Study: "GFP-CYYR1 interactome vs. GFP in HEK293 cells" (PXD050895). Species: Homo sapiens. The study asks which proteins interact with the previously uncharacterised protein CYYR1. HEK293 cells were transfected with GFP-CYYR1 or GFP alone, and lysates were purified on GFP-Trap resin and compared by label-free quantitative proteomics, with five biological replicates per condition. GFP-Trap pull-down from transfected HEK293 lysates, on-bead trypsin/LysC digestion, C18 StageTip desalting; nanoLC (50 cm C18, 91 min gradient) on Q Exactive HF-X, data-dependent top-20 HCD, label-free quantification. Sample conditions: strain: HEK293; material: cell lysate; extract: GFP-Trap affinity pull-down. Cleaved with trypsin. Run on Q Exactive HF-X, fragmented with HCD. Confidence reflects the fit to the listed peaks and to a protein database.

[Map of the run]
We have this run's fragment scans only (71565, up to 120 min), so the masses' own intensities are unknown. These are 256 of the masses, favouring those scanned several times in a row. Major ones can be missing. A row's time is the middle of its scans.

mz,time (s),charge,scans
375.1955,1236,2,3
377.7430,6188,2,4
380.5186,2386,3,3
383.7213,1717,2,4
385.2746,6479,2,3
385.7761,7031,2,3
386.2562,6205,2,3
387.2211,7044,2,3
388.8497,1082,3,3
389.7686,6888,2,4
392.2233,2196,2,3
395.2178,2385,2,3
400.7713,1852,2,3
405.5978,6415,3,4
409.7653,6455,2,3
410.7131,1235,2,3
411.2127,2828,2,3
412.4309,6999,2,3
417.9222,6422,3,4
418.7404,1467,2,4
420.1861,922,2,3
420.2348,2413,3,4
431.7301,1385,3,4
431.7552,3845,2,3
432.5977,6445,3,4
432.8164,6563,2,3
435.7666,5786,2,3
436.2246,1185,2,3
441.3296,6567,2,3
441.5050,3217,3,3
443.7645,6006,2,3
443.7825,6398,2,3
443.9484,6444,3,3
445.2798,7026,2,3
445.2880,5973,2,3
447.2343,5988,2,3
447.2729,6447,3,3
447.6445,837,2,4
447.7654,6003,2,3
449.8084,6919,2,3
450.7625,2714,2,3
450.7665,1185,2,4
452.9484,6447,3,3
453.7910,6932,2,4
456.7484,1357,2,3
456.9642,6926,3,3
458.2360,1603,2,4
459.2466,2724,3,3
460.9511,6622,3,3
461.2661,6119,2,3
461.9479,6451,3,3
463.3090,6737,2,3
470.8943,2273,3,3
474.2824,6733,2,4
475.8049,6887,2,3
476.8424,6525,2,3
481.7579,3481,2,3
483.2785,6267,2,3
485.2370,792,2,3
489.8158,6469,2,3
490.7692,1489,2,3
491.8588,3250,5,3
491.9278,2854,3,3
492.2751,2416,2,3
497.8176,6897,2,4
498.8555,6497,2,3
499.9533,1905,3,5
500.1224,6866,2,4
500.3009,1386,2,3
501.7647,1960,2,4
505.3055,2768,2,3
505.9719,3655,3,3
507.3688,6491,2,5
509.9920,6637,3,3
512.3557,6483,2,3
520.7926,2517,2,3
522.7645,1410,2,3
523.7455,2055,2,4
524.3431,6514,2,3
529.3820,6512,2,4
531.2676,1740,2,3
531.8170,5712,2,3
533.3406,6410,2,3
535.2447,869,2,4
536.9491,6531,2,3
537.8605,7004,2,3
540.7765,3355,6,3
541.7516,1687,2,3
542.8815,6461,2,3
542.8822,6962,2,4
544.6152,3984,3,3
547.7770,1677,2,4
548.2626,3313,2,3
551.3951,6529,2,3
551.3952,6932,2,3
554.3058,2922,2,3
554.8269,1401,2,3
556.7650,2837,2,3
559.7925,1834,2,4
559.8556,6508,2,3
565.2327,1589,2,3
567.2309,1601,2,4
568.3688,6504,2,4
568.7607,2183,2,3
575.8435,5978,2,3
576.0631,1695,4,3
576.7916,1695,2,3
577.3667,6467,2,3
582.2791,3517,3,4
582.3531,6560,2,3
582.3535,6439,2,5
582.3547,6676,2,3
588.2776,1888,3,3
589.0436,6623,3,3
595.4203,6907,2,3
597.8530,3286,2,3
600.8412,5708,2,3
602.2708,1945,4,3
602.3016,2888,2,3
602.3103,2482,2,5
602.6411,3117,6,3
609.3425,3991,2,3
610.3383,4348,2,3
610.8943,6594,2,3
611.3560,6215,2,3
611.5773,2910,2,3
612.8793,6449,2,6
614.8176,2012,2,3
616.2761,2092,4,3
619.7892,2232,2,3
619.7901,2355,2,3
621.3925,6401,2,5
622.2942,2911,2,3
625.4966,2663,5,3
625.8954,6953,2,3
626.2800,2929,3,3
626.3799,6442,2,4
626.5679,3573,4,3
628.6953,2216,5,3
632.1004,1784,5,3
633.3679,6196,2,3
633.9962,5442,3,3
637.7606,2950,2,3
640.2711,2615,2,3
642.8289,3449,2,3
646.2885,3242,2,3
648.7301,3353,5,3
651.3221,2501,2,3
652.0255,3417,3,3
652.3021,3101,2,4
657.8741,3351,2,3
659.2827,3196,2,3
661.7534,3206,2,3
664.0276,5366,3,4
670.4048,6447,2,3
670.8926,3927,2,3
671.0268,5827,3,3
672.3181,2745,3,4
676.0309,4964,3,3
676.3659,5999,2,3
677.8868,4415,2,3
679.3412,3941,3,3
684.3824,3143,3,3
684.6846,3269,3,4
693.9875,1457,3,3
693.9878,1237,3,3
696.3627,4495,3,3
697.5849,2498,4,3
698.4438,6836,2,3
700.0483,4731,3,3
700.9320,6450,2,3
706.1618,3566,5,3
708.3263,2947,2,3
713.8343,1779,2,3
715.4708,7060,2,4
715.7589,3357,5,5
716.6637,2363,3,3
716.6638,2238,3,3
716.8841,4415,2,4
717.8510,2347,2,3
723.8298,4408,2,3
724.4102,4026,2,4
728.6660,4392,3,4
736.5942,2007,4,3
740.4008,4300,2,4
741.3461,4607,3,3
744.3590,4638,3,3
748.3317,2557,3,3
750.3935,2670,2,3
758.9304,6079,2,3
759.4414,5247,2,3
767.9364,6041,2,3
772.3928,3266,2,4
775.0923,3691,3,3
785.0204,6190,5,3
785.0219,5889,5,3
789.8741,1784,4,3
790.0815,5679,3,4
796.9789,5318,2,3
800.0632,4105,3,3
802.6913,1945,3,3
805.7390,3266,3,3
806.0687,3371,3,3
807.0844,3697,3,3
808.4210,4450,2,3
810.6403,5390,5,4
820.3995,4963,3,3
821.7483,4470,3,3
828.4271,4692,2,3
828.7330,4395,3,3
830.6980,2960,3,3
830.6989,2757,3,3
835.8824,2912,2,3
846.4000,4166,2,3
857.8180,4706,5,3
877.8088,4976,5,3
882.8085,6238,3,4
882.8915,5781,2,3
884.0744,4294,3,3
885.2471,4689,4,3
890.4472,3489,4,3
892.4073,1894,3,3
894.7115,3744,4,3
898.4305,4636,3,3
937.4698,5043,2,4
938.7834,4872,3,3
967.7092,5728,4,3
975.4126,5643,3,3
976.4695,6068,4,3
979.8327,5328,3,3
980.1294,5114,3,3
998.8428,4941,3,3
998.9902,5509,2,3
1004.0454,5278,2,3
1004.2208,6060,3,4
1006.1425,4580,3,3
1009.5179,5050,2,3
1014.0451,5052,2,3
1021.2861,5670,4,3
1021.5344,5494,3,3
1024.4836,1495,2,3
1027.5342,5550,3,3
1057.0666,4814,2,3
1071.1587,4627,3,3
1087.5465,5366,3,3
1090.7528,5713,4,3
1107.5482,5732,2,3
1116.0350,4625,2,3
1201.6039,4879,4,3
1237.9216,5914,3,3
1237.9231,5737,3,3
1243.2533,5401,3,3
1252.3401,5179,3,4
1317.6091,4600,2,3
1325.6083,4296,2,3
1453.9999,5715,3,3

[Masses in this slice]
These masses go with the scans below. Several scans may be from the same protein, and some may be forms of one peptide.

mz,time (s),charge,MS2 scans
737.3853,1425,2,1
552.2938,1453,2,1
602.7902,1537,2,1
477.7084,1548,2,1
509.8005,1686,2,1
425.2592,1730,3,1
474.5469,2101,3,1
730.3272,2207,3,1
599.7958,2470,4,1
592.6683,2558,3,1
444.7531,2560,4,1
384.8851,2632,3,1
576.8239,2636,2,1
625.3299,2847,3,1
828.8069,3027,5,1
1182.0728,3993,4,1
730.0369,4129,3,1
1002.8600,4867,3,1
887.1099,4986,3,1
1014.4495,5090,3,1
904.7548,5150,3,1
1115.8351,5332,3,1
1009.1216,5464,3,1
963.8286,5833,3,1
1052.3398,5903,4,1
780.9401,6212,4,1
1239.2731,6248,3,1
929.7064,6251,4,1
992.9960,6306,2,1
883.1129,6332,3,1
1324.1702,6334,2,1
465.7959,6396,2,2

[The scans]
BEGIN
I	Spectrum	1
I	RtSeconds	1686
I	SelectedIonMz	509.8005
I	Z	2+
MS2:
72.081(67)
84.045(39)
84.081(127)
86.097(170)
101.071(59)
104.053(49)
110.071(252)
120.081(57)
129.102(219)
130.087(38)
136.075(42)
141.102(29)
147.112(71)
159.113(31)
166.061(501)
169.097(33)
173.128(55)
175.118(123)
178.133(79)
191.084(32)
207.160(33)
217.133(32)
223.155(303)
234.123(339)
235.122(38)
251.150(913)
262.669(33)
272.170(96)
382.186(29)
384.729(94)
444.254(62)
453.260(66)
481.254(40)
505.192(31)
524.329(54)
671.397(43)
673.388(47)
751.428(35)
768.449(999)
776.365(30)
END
Peptide call: LHPFHVIR [99%]
From: Large ribosomal subunit protein uL16 (RPL10, P27635) (or a close relative)
Fragment ions:
immonium V	72.081
immonium L/I	86.097
immonium H	110.071
immonium F	120.081
y1	175.118
a2	223.155
b2	251.150
y4 2+	262.669
int(HPF)	382.186
y6 2+	384.729
y7 2+	453.260
int(PFHV)	481.254
y4	524.329
y5	671.397
y6-NH3	751.428
y6	768.449

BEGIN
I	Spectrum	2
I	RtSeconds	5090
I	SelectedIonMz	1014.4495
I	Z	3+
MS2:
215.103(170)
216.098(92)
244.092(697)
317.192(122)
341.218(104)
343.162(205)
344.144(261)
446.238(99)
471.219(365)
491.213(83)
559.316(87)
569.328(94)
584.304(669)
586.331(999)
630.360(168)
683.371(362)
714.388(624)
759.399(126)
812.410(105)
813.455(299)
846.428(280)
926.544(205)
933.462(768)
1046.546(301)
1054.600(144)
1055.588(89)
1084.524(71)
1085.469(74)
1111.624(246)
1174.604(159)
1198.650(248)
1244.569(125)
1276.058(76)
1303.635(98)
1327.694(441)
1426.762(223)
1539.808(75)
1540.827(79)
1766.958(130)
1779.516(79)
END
Peptide call: VDEFPLCGHM[Oxidation]VSDEYEQLSSEALEAAR [99%]
From: Large ribosomal subunit protein uL16 (RPL10, P27635)
Fragment ions:
b2	215.103
y3	317.192
b3	344.144
y4	446.238
b4	491.213
y5	559.316
y6	630.360
y7	759.399
y8	846.428
y9	933.462
y10	1046.546
y11	1174.604
y23 2+	1276.058
y12	1303.635

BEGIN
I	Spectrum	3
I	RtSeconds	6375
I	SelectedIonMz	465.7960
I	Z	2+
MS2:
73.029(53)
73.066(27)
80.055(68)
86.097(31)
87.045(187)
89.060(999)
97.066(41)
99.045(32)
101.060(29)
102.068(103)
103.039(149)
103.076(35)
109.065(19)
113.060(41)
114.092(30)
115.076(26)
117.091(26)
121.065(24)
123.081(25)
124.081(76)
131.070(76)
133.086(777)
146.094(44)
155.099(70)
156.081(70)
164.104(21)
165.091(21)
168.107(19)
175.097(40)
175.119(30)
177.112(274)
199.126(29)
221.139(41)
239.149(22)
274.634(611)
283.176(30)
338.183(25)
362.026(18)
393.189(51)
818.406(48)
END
Peptide call: no confident match

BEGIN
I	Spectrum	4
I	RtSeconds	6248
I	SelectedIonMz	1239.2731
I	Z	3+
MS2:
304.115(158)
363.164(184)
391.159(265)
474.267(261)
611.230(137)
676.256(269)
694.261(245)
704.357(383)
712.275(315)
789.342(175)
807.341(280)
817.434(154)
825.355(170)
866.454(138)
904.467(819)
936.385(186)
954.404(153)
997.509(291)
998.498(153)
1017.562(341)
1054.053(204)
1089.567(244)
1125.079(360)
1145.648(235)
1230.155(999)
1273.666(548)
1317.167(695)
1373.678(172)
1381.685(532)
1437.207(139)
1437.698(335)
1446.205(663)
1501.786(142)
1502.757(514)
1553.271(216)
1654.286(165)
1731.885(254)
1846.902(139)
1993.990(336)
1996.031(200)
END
Peptide call: SSSFSDTLEESSPIAAIFDTENLEKISITEGIER [99%]
From: Desmoplakin (DSP, P15924)
Fragment ions:
b4-H2O	391.159
y4	474.267
b6	611.230
b7-H2O	694.261
y6	704.357
b7	712.275
b8-H2O	807.341
y7	817.434
b8	825.355
y15 2+	866.454
y8	904.467
b9-H2O	936.385
b9	954.404
y17 2+	997.509
y9	1017.562
y18 2+	1054.053
y19 2+	1089.567
y20 2+	1125.079
y10	1145.648
y22 2+	1230.155
y23 2+	1273.666
y24 2+	1317.167
y25 2+	1381.685
y26-H2O 2+	1437.207
y26-NH3 2+	1437.698
y26 2+	1446.205
y13	1501.786
y27 2+	1502.757
y28 2+	1553.271
y30 2+	1654.286
y15	1731.885
y16	1846.902
y17	1993.990

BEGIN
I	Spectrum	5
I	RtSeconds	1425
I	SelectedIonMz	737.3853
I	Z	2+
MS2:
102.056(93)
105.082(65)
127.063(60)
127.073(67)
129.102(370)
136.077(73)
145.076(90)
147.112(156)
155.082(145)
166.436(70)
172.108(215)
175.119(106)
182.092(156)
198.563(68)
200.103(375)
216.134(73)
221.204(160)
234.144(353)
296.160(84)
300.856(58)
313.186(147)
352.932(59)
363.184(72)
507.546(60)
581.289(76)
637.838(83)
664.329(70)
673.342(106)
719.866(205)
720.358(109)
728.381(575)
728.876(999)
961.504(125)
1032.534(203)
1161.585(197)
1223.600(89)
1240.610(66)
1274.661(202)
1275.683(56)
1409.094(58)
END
Peptide call: QALEASNRIQESK [99%]
From: Desmoplakin (DSP, P15924)
Fragment ions:
immonium E	102.056
y1-H2O	129.102
y1	147.112
a2	172.108
b2-H2O	182.092
b2	200.103
y2-H2O	216.134
y2	234.144
b3-NH3	296.160
b3	313.186
y3	363.184
y10 2+	581.289
y11 2+	637.838
b12 2+	664.329
prec-H2O 2+	728.381
prec-NH3 2+	728.876
y8	961.504
y9	1032.534
y10	1161.585
b11-NH3	1223.600
b11	1240.610
y11	1274.661

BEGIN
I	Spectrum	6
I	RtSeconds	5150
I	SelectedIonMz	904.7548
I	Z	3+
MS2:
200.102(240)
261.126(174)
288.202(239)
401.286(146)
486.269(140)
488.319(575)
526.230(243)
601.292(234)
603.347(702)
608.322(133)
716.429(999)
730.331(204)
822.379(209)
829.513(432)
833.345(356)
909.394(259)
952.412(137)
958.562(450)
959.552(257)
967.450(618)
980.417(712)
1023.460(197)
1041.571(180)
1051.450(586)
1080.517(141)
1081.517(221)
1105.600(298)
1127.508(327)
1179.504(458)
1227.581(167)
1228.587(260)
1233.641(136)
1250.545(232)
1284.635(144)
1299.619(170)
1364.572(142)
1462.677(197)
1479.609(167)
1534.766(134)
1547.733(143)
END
Peptide call: SRELDECFAQANDQM[Oxidation]EILDSLIR [99%]
From: Desmoplakin (DSP, P15924)
Fragment ions:
int(AQ)	200.102
y2	288.202
y3	401.286
b4	486.269
y4	488.319
b9 2+	526.230
b5	601.292
y5	603.347
y10-H2O 2+	608.322
y6	716.429
b6	730.331
y7	829.513
b7	833.345
a8	952.412
y8	958.562
b8	980.417
a9	1023.460
b9	1051.450
y9	1105.600
b10	1179.504
y10	1233.641
b11	1250.545
b12	1364.572
b13	1479.609

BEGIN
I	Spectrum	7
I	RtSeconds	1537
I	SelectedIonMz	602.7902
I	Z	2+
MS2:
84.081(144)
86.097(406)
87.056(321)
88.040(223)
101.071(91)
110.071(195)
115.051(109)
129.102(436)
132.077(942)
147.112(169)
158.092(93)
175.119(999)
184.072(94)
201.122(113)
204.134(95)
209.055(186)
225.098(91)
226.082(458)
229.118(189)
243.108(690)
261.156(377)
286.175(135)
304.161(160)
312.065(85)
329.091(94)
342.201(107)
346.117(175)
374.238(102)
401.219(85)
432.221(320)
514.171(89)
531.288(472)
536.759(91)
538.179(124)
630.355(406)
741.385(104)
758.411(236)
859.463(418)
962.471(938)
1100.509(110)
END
Peptide call: NQCTQVVQER [99%]
From: Desmoplakin (DSP, P15924)
Fragment ions:
a1	87.056
immonium Q	101.071
y1-NH3	158.092
y1	175.119
b2-H2O	225.098
b2-NH3	226.082
b2	243.108
y2	304.161
b3-NH3	329.091
b3	346.117
y3	432.221
y4	531.288
y9-H2O 2+	536.759
y5	630.355
y6-NH3	741.385
y6	758.411
y7	859.463
y8	962.471

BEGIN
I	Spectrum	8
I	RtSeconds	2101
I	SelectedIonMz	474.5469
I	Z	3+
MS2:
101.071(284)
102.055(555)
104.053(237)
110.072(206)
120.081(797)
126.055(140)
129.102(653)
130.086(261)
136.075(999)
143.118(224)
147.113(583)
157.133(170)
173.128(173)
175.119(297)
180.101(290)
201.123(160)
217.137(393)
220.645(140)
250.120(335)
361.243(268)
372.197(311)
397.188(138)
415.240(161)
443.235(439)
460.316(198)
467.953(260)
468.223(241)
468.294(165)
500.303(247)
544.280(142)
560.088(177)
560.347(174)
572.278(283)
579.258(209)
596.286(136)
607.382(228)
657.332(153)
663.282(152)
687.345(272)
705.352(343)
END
Peptide call: NYRDNYQAFCK [99%]
From: Desmoplakin (DSP, P15924)
Fragment ions:
immonium Q	101.071
immonium F	120.081
y1-H2O	129.102
y1-NH3	130.086
immonium Y	136.075
y1	147.113
y2	250.120
y3	397.188
y4	468.223
y5-NH3	579.258
y5	596.286
b5	663.282

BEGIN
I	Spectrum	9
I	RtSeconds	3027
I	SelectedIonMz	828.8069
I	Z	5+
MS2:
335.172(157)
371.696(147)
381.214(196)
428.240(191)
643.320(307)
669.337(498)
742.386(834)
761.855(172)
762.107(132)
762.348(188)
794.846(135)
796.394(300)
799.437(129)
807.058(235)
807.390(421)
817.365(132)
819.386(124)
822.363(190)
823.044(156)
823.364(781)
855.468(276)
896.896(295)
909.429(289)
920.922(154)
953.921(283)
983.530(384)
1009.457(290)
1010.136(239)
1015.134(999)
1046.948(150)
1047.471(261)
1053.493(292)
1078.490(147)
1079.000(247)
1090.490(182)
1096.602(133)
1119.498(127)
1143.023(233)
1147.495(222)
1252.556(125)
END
Peptide call: HYQTLVIQLPGYPQHQTVTTTEITHHGTCQDVNHNK via the M+1 peak [45%]; alternatively something unlisted [55%]
From: Desmoplakin (DSP, P15924), if the peptide is right
Fragment ions:
b6 2+	371.696
b7 2+	428.240
b5	643.320
b6	742.386
b7	855.468
y24 3+	909.429
b8	983.530
y18-H2O 2+	1009.457
y27 3+	1015.134
b9	1096.602
y11	1252.556

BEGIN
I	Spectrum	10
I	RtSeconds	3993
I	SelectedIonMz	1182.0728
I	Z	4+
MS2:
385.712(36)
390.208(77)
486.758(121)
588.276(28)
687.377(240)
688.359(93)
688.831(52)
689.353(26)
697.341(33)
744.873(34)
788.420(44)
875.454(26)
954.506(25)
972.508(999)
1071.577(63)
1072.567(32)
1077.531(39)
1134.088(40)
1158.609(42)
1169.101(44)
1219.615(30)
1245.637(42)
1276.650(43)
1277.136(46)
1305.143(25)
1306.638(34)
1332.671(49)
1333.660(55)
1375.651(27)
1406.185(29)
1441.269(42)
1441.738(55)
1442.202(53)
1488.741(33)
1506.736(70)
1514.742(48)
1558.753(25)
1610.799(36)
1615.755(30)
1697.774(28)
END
Peptide call: DIHSRLRAWGNLSNYNSSAQTSGASNTTQTSSLSTSPVSNVSNAR via the M+1 peak [15%]; alternatively MVDSLVEMLVETSDLSIFCFYSRAFEKM[Oxidation]FQQCLELPSQSR via the M+2 peak [15%]; alternatively MVDSLVEM[Oxidation]LVETSDLSIFCFYSRAFEKMFQQCLELPSQSR via the M+2 peak [15%]; alternatively M[Oxidation]VDSLVEMLVETSDLSIFCFYSRAFEKMFQQCLELPSQSR via the M+2 peak [10%]; alternatively something unlisted [45%]
Fragment ions, assuming the first:
y15-NH3 2+	744.873
y15-NH3	1488.741

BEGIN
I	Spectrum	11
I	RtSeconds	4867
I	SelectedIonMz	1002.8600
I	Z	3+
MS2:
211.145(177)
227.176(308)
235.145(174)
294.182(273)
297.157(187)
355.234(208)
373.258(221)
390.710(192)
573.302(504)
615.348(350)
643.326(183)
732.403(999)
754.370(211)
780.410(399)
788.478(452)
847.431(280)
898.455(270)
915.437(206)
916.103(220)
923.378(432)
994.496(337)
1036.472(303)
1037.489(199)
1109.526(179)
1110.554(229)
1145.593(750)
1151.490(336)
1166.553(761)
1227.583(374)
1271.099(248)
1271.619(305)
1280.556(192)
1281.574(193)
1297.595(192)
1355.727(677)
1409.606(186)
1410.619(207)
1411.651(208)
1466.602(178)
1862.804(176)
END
Peptide call: LISPESTVM[Oxidation]LLEAQAATGGIIDPHRNEK [60%]; alternatively something unlisted [40%]
From: Desmoplakin (DSP, P15924), if the peptide is right
Fragment ions:
b2	227.176
y6 2+	390.710
y6	780.410
y25 3+	898.455
Probable co-eluting peptide: TRYDSGQDLDEEGMNMGDFDPNNIFK, 3+, precursor 1003.43. Ions: y2 294.182, y6 732.403, y7 847.431, y8 994.496, b9 1036.472, y9 1109.526, b10 1151.490, y10 1166.553, y11 1297.595, b13 1466.602

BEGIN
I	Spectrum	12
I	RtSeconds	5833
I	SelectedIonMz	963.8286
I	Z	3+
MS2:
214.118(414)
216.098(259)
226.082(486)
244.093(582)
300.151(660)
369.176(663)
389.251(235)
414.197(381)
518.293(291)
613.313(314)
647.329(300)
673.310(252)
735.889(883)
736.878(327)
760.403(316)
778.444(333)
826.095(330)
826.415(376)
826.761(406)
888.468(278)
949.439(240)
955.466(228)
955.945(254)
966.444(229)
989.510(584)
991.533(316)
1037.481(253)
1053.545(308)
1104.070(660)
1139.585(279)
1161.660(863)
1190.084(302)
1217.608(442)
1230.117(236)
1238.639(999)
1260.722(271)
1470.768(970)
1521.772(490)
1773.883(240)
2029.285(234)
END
Peptide call: AVENPTATEIQDVCSAVGLNVFLEKNK [90%]
From: Signal recognition particle 19 kDa protein (SRP19, P09132)
Fragment ions:
b3	300.151
y3	389.251
b4	414.197
y4	518.293
y6	778.444
y19 2+	1053.545
y20 2+	1104.070
y21 2+	1139.585
y10	1161.660
y23-NH3 2+	1230.117
y23 2+	1238.639
y11	1260.722

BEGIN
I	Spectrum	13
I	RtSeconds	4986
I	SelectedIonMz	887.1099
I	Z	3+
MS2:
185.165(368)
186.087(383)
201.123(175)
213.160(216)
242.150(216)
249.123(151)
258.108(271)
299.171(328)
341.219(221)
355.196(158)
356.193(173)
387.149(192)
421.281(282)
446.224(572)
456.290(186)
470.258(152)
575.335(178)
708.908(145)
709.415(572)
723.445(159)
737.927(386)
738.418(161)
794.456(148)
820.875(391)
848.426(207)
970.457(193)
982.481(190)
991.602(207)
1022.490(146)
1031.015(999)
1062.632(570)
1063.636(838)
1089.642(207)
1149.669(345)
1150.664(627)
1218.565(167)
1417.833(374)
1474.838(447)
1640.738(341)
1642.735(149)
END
Peptide call: VLQEEPPLLPGHMGFSGDFQSFVK [90%]
From: Dual specificity mitogen-activated protein kinase kinase 7 (MAP2K7, O14733)
Fragment ions:
a2	185.165
b2	213.160
b3	341.219
int(QEE)	387.149
int(PPLL)	421.281
b4	470.258
y15 2+	820.875
y18 2+	982.481
y19-NH3 2+	1022.490
y19 2+	1031.015
y11	1218.565
y15	1640.738

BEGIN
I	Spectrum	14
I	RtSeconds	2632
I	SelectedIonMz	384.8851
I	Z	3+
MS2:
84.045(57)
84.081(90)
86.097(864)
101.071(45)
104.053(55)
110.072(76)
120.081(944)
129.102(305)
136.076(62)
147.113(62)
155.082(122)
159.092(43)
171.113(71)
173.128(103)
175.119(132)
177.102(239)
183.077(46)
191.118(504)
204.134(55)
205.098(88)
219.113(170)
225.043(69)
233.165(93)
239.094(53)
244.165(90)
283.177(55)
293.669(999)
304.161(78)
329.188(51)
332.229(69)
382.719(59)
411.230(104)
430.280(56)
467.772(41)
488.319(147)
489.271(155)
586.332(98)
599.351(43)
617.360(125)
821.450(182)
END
Peptide call: AFIGFEGVKGK [99%]
From: Desmoplakin (DSP, P15924)
Fragment ions:
immonium E-H2O	84.045
immonium K-NH3	84.081
immonium L/I	86.097
immonium F	120.081
y1-H2O	129.102
y1	147.113
int(IG)	171.113
int(GF-CO)	177.102
a2	191.118
y2	204.134
int(GF)	205.098
b2	219.113
y3	332.229
y7 2+	382.719
y8 2+	411.230
y9 2+	467.772
y5	488.319
y6-H2O	599.351
y6	617.360
y8	821.450

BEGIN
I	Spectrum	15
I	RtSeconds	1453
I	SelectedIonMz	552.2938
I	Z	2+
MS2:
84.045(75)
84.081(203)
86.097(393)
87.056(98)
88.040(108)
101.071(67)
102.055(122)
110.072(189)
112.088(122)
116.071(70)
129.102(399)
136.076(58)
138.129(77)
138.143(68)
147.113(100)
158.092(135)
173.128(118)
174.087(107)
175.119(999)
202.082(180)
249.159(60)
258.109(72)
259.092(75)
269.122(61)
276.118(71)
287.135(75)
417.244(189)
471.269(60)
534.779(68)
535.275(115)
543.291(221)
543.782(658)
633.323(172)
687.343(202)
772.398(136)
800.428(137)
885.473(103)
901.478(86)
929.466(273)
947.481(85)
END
Peptide call: NSLRSEIER [99%]
From: Desmoplakin (DSP, P15924)
Fragment ions:
immonium E-H2O	84.045
immonium L/I	86.097
a1	87.056
immonium E	102.055
immonium R-NH3	112.088
y1-NH3	158.092
a2	174.087
y1	175.119
b2	202.082
y2-NH3	287.135
y3	417.244
b4	471.269
prec-H2O 2+	543.291
prec-NH3 2+	543.782
y5	633.323
b6	687.343
y6-NH3	772.398
b7	800.428
y7-NH3	885.473
a8	901.478
b8	929.466

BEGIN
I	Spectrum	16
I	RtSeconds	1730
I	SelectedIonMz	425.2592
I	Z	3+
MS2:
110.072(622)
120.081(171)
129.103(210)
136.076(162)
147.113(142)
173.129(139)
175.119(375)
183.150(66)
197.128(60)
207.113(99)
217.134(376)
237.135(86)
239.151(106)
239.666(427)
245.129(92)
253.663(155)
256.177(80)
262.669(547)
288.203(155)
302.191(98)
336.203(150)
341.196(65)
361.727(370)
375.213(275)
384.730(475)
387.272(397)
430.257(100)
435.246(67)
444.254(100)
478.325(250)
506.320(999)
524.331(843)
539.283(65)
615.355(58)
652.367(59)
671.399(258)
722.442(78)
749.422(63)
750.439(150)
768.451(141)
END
Against scan 1, the neutral mass is about 255.17 Da heavier. The peaks in common include that scan's y1, y4, y4 2+, y5, y6 and y6 2+. Shifted by that mass: scan 1's b2 to 506.320 (b4 here).
Peptide call: VRLHPFHVIR [99%]
From: Large ribosomal subunit protein uL16 (RPL10, P27635) (or a close relative)
Fragment ions:
immonium H	110.072
b2-NH3 2+	120.081
y1	175.119
int(PF-CO)	217.134
int(HV)	237.135
b2-NH3	239.151
int(PF)	245.129
b4 2+	253.663
b2	256.177
y4 2+	262.669
y2	288.203
b5 2+	302.191
y5 2+	336.203
y6 2+	384.730
y3	387.272
b7-H2O 2+	435.246
b7 2+	444.254
a4	478.325
b4	506.320
y4	524.331
y5	671.399
a6	722.442
b6	750.439
y6	768.451

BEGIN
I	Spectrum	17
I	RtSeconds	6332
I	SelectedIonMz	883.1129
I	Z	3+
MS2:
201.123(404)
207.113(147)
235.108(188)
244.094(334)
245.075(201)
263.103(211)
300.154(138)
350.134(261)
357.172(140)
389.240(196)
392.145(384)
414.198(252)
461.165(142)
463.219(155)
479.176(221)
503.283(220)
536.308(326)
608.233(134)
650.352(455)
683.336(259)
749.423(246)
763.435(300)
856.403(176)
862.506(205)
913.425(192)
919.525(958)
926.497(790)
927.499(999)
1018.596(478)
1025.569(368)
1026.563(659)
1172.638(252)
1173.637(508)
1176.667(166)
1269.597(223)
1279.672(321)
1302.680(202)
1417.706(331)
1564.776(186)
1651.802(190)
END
Compared with scan 12, the neutral mass is about 242.15 Da lighter. Recurring here: that scan's b3 and b4. Moved by the same mass: scan 12's y6 to 536.308 (y4 here), y10 to 919.525 (y8 here), y11 to 1018.596 (y9 here).
Peptide call: AVENPTATEIQDVCSAVGLNVFLEK [98%]
From: Signal recognition particle 19 kDa protein (SRP19, P09132)
Fragment ions:
b3	300.154
y3	389.240
b4	414.198
y4	536.308
b7	683.336
y6	749.423
y7	862.506
b9	913.425
y8	919.525
y9	1018.596
y11	1176.667
b12	1269.597
y12	1279.672

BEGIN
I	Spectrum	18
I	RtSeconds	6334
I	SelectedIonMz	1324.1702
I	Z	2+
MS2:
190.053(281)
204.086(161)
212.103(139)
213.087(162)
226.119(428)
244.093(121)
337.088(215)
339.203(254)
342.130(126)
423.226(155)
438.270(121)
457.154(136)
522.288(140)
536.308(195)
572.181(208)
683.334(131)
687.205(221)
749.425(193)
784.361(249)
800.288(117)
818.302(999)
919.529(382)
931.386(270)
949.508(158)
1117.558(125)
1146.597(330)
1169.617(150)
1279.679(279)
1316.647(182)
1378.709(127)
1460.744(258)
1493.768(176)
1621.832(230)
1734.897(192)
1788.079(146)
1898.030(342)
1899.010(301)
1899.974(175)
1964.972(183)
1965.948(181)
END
The same neutral mass as scan 17, in a different charge state and at about the same time. The peaks in common include that scan's b7, y4, y6, y8 and y12.
Peptide call: AVENPTATEIQDVCSAVGLNVFLEK [90%]
From: Signal recognition particle 19 kDa protein (SRP19, P09132)
Fragment ions:
y4	536.308
b7	683.334
y6	749.425
y8	919.529
y21 2+	1117.558
y12	1279.679
y14	1493.768
y15	1621.832
y16	1734.897
y18	1964.972

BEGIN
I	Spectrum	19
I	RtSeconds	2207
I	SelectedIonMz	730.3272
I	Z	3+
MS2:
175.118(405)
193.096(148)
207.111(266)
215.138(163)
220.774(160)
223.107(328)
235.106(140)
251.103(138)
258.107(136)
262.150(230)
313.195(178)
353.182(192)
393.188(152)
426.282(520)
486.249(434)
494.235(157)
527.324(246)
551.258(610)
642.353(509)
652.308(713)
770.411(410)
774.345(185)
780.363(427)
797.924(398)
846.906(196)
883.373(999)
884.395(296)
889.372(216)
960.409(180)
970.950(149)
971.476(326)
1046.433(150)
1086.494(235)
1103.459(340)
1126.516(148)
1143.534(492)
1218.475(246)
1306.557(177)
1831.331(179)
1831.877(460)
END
Peptide call: RGVITDQNSDGYCQTGTMSR [99%]
From: Desmoplakin (DSP, P15924)
Fragment ions:
y1	175.118
int(IT)	215.138
y2	262.150
b3	313.195
y3	393.188
b4	426.282
b9 2+	486.249
y4	494.235
b5	527.324
y5	551.258
b6	642.353
y6	652.308
b7	770.411
y7	780.363
y8	883.373
b9	971.476
y9	1046.433
b10	1086.494
y10	1103.459
b11-NH3	1126.516
b11	1143.534
y11	1218.475

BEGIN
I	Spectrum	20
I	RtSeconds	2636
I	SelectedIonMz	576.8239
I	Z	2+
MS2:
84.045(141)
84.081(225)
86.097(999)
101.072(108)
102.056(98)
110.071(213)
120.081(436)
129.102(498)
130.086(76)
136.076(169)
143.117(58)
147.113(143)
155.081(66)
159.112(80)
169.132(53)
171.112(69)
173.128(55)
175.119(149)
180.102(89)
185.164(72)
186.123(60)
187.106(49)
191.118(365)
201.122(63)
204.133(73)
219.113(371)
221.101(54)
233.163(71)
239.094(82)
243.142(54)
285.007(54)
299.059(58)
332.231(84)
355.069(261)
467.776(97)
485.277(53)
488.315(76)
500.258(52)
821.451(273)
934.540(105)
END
Same neutral mass as scan 14, in a different charge state and at about the same time. Recurring here: scan 14's b2, y1, y2, y3, y5, y8 and y9 2+.
Peptide call: AFIGFEGVKGK [99%]
From: Desmoplakin (DSP, P15924)
Fragment ions:
immonium E-H2O	84.045
immonium K-NH3	84.081
immonium L/I	86.097
immonium E	102.056
immonium F	120.081
y1-H2O	129.102
y1-NH3	130.086
int(IG-CO)	143.117
y1	147.113
int(IG)	171.112
y2-H2O	186.123
y2-NH3	187.106
a2	191.118
y2	204.133
b2	219.113
y3	332.231
y9 2+	467.776
y5	488.315
y8	821.451
y9	934.540

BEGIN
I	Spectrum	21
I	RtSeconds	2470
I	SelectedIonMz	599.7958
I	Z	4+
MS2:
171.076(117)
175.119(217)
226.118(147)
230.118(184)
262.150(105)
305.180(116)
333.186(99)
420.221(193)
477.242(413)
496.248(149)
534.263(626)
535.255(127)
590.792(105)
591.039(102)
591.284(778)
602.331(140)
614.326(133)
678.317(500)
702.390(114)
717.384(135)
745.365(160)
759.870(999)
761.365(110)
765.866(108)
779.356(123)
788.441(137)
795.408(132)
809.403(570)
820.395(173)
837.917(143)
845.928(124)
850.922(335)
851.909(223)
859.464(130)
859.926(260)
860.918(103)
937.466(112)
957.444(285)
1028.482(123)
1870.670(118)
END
Peptide call: MIRAESGPDLRYEVTSGGGGTSR [99%]
From: Desmoplakin (DSP, P15924)
Fragment ions:
y1	175.119
y5-H2O 2+	230.118
y2	262.150
y4	420.221
y5	477.242
y6	534.263
y7	591.284
y8	678.317
b7	745.365
b13 2+	759.870
y9	779.356
b14 2+	809.403
b15-H2O 2+	850.922
b15 2+	859.926
b9	957.444

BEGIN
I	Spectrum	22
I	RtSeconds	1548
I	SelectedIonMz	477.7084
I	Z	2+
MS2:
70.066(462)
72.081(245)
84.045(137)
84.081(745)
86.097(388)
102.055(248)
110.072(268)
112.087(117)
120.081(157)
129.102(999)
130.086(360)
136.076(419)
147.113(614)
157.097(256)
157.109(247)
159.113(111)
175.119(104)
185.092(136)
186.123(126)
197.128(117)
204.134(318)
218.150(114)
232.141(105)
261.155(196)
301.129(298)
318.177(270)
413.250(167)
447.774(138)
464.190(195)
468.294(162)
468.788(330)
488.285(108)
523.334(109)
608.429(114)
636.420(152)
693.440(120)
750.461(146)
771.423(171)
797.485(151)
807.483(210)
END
Peptide call: [Gln->pyro-Glu]-QIEHCEGR [99%]
From: Desmoplakin (DSP, P15924)
Fragment ions:
a1	84.045
immonium L/I	86.097
immonium E	102.055
immonium H	110.072
immonium R-NH3	112.087
y1-H2O	157.109
y1	175.119
a2	197.128
y2	232.141
y5 2+	301.129
y4	464.190
Probable co-eluting peptide: RPIVGLGGGK, 2+, precursor 477.30. Ions: y1 147.113, y2 204.134, y3 261.155, y4 318.177, y6 488.285, b5 523.334, b6 636.420, b7 693.440, b8 750.461, y9 797.485, b9 807.483

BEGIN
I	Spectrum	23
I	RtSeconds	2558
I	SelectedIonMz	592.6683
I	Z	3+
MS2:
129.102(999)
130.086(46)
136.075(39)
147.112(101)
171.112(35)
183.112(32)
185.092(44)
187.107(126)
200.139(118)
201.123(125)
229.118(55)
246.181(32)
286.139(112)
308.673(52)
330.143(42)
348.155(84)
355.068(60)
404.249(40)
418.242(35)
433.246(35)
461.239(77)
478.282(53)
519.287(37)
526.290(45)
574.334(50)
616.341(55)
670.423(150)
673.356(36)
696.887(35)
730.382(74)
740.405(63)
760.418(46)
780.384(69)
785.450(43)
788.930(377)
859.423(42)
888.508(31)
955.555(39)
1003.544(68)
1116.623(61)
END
Peptide call: AKPSYLIDKNLESAVK [99%]
From: Nck-associated protein 1 (NCKAP1, Q9Y2A7)
Fragment ions:
y1-H2O	129.102
y1-NH3	130.086
immonium Y	136.075
y1	147.112
b2-NH3	183.112
b2	200.139
y2	246.181
int(PSY-H2O)	330.143
int(PSY)	348.155
y4	404.249
int(PSYL)	461.239
y14 3+	526.290
y12 2+	696.887
y13 2+	740.405
y7	760.418
y14 2+	788.930
y8	888.508
y9	1003.544
y10	1116.623
Probable co-eluting peptide: DLGLDPGKQIK, 2+, precursor 592.34. Ions: b2 229.118, b3 286.139, y6 670.423, y7 785.450, y9 955.555

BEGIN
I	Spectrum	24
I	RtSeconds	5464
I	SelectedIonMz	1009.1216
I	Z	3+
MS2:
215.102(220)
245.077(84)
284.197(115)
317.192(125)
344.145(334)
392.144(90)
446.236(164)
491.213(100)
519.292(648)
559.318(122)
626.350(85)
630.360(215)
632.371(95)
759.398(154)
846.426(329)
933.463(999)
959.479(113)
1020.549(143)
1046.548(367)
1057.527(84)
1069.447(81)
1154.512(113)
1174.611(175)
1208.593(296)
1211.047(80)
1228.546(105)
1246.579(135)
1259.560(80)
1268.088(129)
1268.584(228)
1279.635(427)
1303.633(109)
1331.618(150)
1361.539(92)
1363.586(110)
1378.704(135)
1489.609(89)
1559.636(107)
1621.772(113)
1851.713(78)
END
Compared with scan 2, this peptide measures about 15.98 Da lighter. The peaks in common include scan 2's y5, y6, y7, y8, y9, y10, y11 and y12. Moved by the same mass, divided by the ion's charge: that scan's y23 2+ to 1268.088.
Peptide call: VDEFPLCGHMVSDEYEQLSSEALEAAR [99%]
From: Large ribosomal subunit protein uL16 (RPL10, P27635)
Fragment ions:
b2	215.102
int(DE)	245.077
y3	317.192
b3	344.145
int(DEF)	392.144
y4	446.236
b4	491.213
y5	559.318
y6	630.360
y7	759.398
y8	846.426
y9	933.463
y10	1046.548
y21-NH3 2+	1154.512
y11	1174.611
y22-NH3 2+	1211.047
b11	1228.546
y23-NH3 2+	1259.560
y23 2+	1268.088
y23 2+ iso1	1268.584
y12	1303.633
b14	1559.636
Probable co-eluting peptide: IIGLDQVAGMSETALPGAFK, 2+, precursor 1009.53. Ions: b3 284.197, y5 519.292, y6 632.371, y12 1208.593, y13 1279.635, y14 1378.704

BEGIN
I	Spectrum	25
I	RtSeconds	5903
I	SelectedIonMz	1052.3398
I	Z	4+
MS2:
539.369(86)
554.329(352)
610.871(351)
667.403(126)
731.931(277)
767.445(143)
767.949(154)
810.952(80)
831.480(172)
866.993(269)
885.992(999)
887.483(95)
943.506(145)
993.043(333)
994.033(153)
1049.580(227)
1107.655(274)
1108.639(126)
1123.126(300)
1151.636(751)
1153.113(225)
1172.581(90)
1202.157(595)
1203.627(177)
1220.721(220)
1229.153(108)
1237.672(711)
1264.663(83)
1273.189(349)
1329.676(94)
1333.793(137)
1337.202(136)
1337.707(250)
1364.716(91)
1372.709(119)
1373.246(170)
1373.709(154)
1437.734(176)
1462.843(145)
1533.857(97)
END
Peptide call: IGLVRPGTALELLEAQAATGFIVDPVSNLRLPVEEAYKR [90%]
From: Desmoplakin (DSP, P15924)
Fragment ions:
b5	539.369
b11 2+	554.329
b12 2+	610.871
b13 2+	667.403
b14 2+	731.931
b15 2+	767.445
b15 2+ iso1	767.949
b16 2+	831.480
b17 2+	866.993
y15 2+	885.992
y16 2+	943.506
y17 2+	993.043
y18 2+	1049.580
b11	1107.655
y19 2+	1123.126
y20 2+	1151.636
y21 2+	1202.157
b12	1220.721
y22-NH3 2+	1229.153
y22 2+	1237.672
y23-NH3 2+	1264.663
y23 2+	1273.189
y24 2+	1337.202
y24 2+ iso1	1337.707
b14	1462.843

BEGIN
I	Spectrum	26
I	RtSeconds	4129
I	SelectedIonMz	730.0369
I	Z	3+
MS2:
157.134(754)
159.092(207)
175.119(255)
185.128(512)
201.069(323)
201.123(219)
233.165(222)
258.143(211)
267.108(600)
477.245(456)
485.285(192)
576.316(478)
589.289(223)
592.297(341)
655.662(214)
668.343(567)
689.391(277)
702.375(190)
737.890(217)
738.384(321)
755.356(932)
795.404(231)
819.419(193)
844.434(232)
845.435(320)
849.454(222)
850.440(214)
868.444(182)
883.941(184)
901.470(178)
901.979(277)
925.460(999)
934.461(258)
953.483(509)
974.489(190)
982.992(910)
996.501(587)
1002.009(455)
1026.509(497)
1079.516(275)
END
Peptide call: IKDFLQGSSCIAGIYNETTK [90%]
From: Desmoplakin (DSP, P15924)
Fragment ions:
y5	592.297
y6	755.356
y7-H2O	850.440
y7	868.444
y8	925.460
y9	996.501
b10	1079.516

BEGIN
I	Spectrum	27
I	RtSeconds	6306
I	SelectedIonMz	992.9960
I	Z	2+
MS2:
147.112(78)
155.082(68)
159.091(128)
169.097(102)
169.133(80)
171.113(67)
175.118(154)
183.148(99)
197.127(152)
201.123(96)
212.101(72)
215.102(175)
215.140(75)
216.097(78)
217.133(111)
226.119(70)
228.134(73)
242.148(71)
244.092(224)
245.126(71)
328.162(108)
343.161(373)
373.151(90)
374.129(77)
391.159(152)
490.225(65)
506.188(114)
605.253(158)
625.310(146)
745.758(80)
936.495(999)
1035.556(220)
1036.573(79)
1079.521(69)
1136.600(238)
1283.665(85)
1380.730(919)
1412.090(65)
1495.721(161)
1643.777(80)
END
Peptide call: VDQFDPFTVPTISFICR [99%]
From: DNA primase small subunit (PRIM1, P49642)
Fragment ions:
int(VP-CO)	169.133
y1	175.118
int(VP)	197.127
int(TV)	201.123
b2	215.102
int(TI)	215.140
int(DQ-CO)	216.097
int(PF-CO)	217.133
int(DQ)	244.092
int(PF)	245.126
b3	343.161
int(DQF)	391.159
b4	490.225
int(DQFD)	506.188
b5	605.253
y5	625.310
y8	936.495
y9	1035.556
y10	1136.600
y11	1283.665
y12	1380.730

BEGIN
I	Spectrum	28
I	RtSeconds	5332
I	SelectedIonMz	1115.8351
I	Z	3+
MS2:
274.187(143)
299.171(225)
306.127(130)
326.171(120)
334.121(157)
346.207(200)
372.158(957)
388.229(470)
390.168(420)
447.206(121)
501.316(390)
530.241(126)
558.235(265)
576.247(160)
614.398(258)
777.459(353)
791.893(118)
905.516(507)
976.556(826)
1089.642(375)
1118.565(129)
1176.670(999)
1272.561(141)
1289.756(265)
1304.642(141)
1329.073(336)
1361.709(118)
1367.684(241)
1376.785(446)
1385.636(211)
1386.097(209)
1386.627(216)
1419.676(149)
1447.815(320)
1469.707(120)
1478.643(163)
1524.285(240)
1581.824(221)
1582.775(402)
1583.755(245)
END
Peptide call: EIM[Oxidation]WINDCEEEELLYDWSDKNTNIAQK [90%]
From: Desmoplakin (DSP, P15924)
Fragment ions:
int(NIA)	299.171
b3-CH4SO	326.171
y3	346.207
b3-H2O	372.158
b3	390.168
int(IM[Oxidation]W)	447.206
b4-H2O	558.235
b4	576.247
y13 2+	791.893
y10	1118.565
y11	1304.642
y22 2+	1329.073
y23 2+	1385.636
y12	1419.676
y24 2+	1478.643
y13	1582.775

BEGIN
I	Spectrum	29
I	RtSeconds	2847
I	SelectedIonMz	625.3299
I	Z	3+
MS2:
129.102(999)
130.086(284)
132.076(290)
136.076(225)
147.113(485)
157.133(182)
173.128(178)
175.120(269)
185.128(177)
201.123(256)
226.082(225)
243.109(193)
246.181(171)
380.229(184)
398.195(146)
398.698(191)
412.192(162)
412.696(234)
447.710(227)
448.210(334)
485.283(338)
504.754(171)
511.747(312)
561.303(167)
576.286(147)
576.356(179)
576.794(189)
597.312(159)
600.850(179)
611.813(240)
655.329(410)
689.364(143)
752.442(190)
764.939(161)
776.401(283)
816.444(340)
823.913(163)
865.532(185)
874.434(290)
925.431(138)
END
Peptide call: NQCTQVVQERESLLVK [90%]
From: Desmoplakin (DSP, P15924)
Fragment ions:
y1-H2O	129.102
y1-NH3	130.086
y1	147.113
b2-NH3	226.082
b2	243.109
y2	246.181
y10 2+	600.850
y13 2+	764.939
y14 2+	816.444

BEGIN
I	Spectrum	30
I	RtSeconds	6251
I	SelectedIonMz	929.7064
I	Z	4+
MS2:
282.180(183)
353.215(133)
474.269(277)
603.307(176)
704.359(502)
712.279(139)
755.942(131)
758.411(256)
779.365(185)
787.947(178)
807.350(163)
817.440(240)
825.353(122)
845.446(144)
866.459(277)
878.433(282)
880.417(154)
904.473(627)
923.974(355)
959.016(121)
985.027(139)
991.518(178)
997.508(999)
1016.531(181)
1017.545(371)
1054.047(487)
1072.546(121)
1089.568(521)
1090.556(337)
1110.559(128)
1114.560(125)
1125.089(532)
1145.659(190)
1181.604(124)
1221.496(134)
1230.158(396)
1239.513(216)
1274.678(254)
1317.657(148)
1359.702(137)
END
The same neutral mass as scan 4, in a different charge state and at about the same time. Shared peaks include scan 4's y9, y10, y15 2+, y17 2+, y18 2+, y19 2+, y20 2+ and y22 2+.
Peptide call: SSSFSDTLEESSPIAAIFDTENLEKISITEGIER [99%]
From: Desmoplakin (DSP, P15924)
Fragment ions:
int(PIA)	282.180
int(PIAA)	353.215
y4	474.269
y5	603.307
y6	704.359
b7	712.279
b8-H2O	807.350
y7	817.440
b8	825.353
y15 2+	866.459
y8	904.473
y16 2+	923.974
y17 2+	997.508
y9	1017.545
y18 2+	1054.047
y19 2+	1089.568
y20 2+	1125.089
y10	1145.659
y22 2+	1230.158
b12-H2O	1239.513
y11	1274.678

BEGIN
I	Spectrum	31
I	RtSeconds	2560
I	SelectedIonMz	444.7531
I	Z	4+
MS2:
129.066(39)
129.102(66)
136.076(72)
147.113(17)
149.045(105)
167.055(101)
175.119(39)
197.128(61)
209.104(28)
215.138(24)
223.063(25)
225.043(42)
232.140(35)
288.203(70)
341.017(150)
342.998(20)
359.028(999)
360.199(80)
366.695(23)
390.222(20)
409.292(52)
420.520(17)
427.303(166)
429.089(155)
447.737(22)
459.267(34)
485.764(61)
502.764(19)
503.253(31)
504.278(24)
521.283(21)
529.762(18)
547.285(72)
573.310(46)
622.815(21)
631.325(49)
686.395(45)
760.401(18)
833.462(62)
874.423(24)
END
Peptide call: AKPSYLIDKNLESAVK [60%]; alternatively something unlisted [40%]
From: Nck-associated protein 1 (NCKAP1, Q9Y2A7), if the peptide is right
Fragment ions:
y1-H2O	129.102
immonium Y	136.076
y1	147.113
b5	547.285
Probable co-eluting peptide: AGYAHFLNVQGR, 3+, precursor 444.90. Ions: b2 129.066, y1 175.119, y2 232.140, y3 360.199, y4 459.267, y5 573.310, y6 686.395, y7 833.462, b8 874.423

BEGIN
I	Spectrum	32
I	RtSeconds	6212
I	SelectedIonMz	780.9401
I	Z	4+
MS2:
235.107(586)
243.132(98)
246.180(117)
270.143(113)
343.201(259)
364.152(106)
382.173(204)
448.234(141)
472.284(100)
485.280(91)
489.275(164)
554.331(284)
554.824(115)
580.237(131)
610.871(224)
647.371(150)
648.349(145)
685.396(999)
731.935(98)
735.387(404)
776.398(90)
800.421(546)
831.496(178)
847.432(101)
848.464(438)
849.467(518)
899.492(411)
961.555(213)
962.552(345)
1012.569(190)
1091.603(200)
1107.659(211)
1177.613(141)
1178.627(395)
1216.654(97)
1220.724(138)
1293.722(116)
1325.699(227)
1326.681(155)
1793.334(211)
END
Compared with scan 25, this peptide measures about 1085.60 Da lighter. Shared peaks include scan 25's b11, b11 2+, b12, b12 2+, b14 2+ and b16 2+. Shifted by that mass, divided by the ion's charge: scan 25's y15 2+ to 343.201 (y6 2+ here).
Peptide call: IGLVRPGTALELLEAQAATGFIVDPVSNLR [90%]
From: Desmoplakin (DSP, P15924)
Fragment ions:
int(LE)	243.132
y6 2+	343.201
y4	489.275
b11 2+	554.331
b12 2+	610.871
y6	685.396
b14 2+	731.935
y7	800.421
b16 2+	831.496
y8	899.492
y9	1012.569
b11	1107.659
y11	1216.654
b12	1220.724
Probable co-eluting peptide: SFFSEIISSISDVK, 2+, precursor 779.90. Ions: b2 235.107, y2 246.180, b3 382.173, y6 648.349, y7 735.387, y8 848.464, y9 961.555

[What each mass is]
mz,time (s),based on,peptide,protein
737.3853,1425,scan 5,QALEASNRIQESK,DSP
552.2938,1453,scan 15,NSLRSEIER,DSP
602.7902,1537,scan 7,NQCTQVVQER,DSP
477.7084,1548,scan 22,[Gln->pyro-Glu]-QIEHCEGR,DSP
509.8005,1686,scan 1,LHPFHVIR,RPL10 (or a close relative)
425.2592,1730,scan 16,VRLHPFHVIR,RPL10 (or a close relative)
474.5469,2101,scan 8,NYRDNYQAFCK,DSP
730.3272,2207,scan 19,RGVITDQNSDGYCQTGTMSR,DSP
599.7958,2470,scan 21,MIRAESGPDLRYEVTSGGGGTSR,DSP
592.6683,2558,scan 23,AKPSYLIDKNLESAVK,NCKAP1
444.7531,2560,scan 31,AKPSYLIDKNLESAVK (uncertain),"NCKAP1, if the peptide is right"
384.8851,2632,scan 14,AFIGFEGVKGK,DSP
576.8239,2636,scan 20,AFIGFEGVKGK,DSP
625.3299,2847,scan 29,NQCTQVVQERESLLVK,DSP
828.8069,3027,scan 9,HYQTLVIQLPGYPQHQTVTTTEITHHGTCQDVNHNK via the M+1 peak (only a guess),"DSP, if the peptide is right"
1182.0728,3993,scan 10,DIHSRLRAWGNLSNYNSSAQTSGASNTTQTSSLSTSPVSNVSNAR via the M+1 peak (only a guess),-
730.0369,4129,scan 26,IKDFLQGSSCIAGIYNETTK,DSP
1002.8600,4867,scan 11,LISPESTVM[Oxidation]LLEAQAATGGIIDPHRNEK (uncertain),"DSP, if the peptide is right"
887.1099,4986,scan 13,VLQEEPPLLPGHMGFSGDFQSFVK,MAP2K7
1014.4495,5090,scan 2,VDEFPLCGHM[Oxidation]VSDEYEQLSSEALEAAR,RPL10
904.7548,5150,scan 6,SRELDECFAQANDQM[Oxidation]EILDSLIR,DSP
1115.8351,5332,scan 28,EIM[Oxidation]WINDCEEEELLYDWSDKNTNIAQK,DSP
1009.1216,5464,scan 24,VDEFPLCGHMVSDEYEQLSSEALEAAR,RPL10
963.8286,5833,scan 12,AVENPTATEIQDVCSAVGLNVFLEKNK,SRP19
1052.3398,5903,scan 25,IGLVRPGTALELLEAQAATGFIVDPVSNLRLPVEEAYKR,DSP
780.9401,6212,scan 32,IGLVRPGTALELLEAQAATGFIVDPVSNLR,DSP
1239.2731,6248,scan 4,SSSFSDTLEESSPIAAIFDTENLEKISITEGIER,DSP
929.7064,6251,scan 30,SSSFSDTLEESSPIAAIFDTENLEKISITEGIER,DSP
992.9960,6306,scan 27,VDQFDPFTVPTISFICR,PRIM1
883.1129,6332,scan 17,AVENPTATEIQDVCSAVGLNVFLEK,SRP19
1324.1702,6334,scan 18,AVENPTATEIQDVCSAVGLNVFLEK,SRP19
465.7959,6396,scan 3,no label,-

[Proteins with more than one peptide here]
- Scans 1, 2, 16 and 24: 3 peptides of Large ribosomal subunit protein uL16 (RPL10, P27635). These scans cover residues 43-69 and 89-98 of its 214 residues. 2 of the peptides could also come from a close relative.
- Scans 4, 5, 6, 7, 8, 14, 15, 19, 20, 21, 22, 25, 26, 28, 29, 30 and 32: 15 peptides of Desmoplakin (DSP, P15924). These scans cover residues 17-39, 45-64, 104-126, 282-308, 678-685, 890-900, 1790-1818, 1893-1901, 2250-2269, 2280-2318, 2606-2639 and 2694-2704 of its 2871 residues. Scans 9 and 11 may belong here too.
- Scans 12, 17 and 18: 2 peptides of Signal recognition particle 19 kDa protein (SRP19, P09132). These scans cover residues 40-66 of its 144 residues.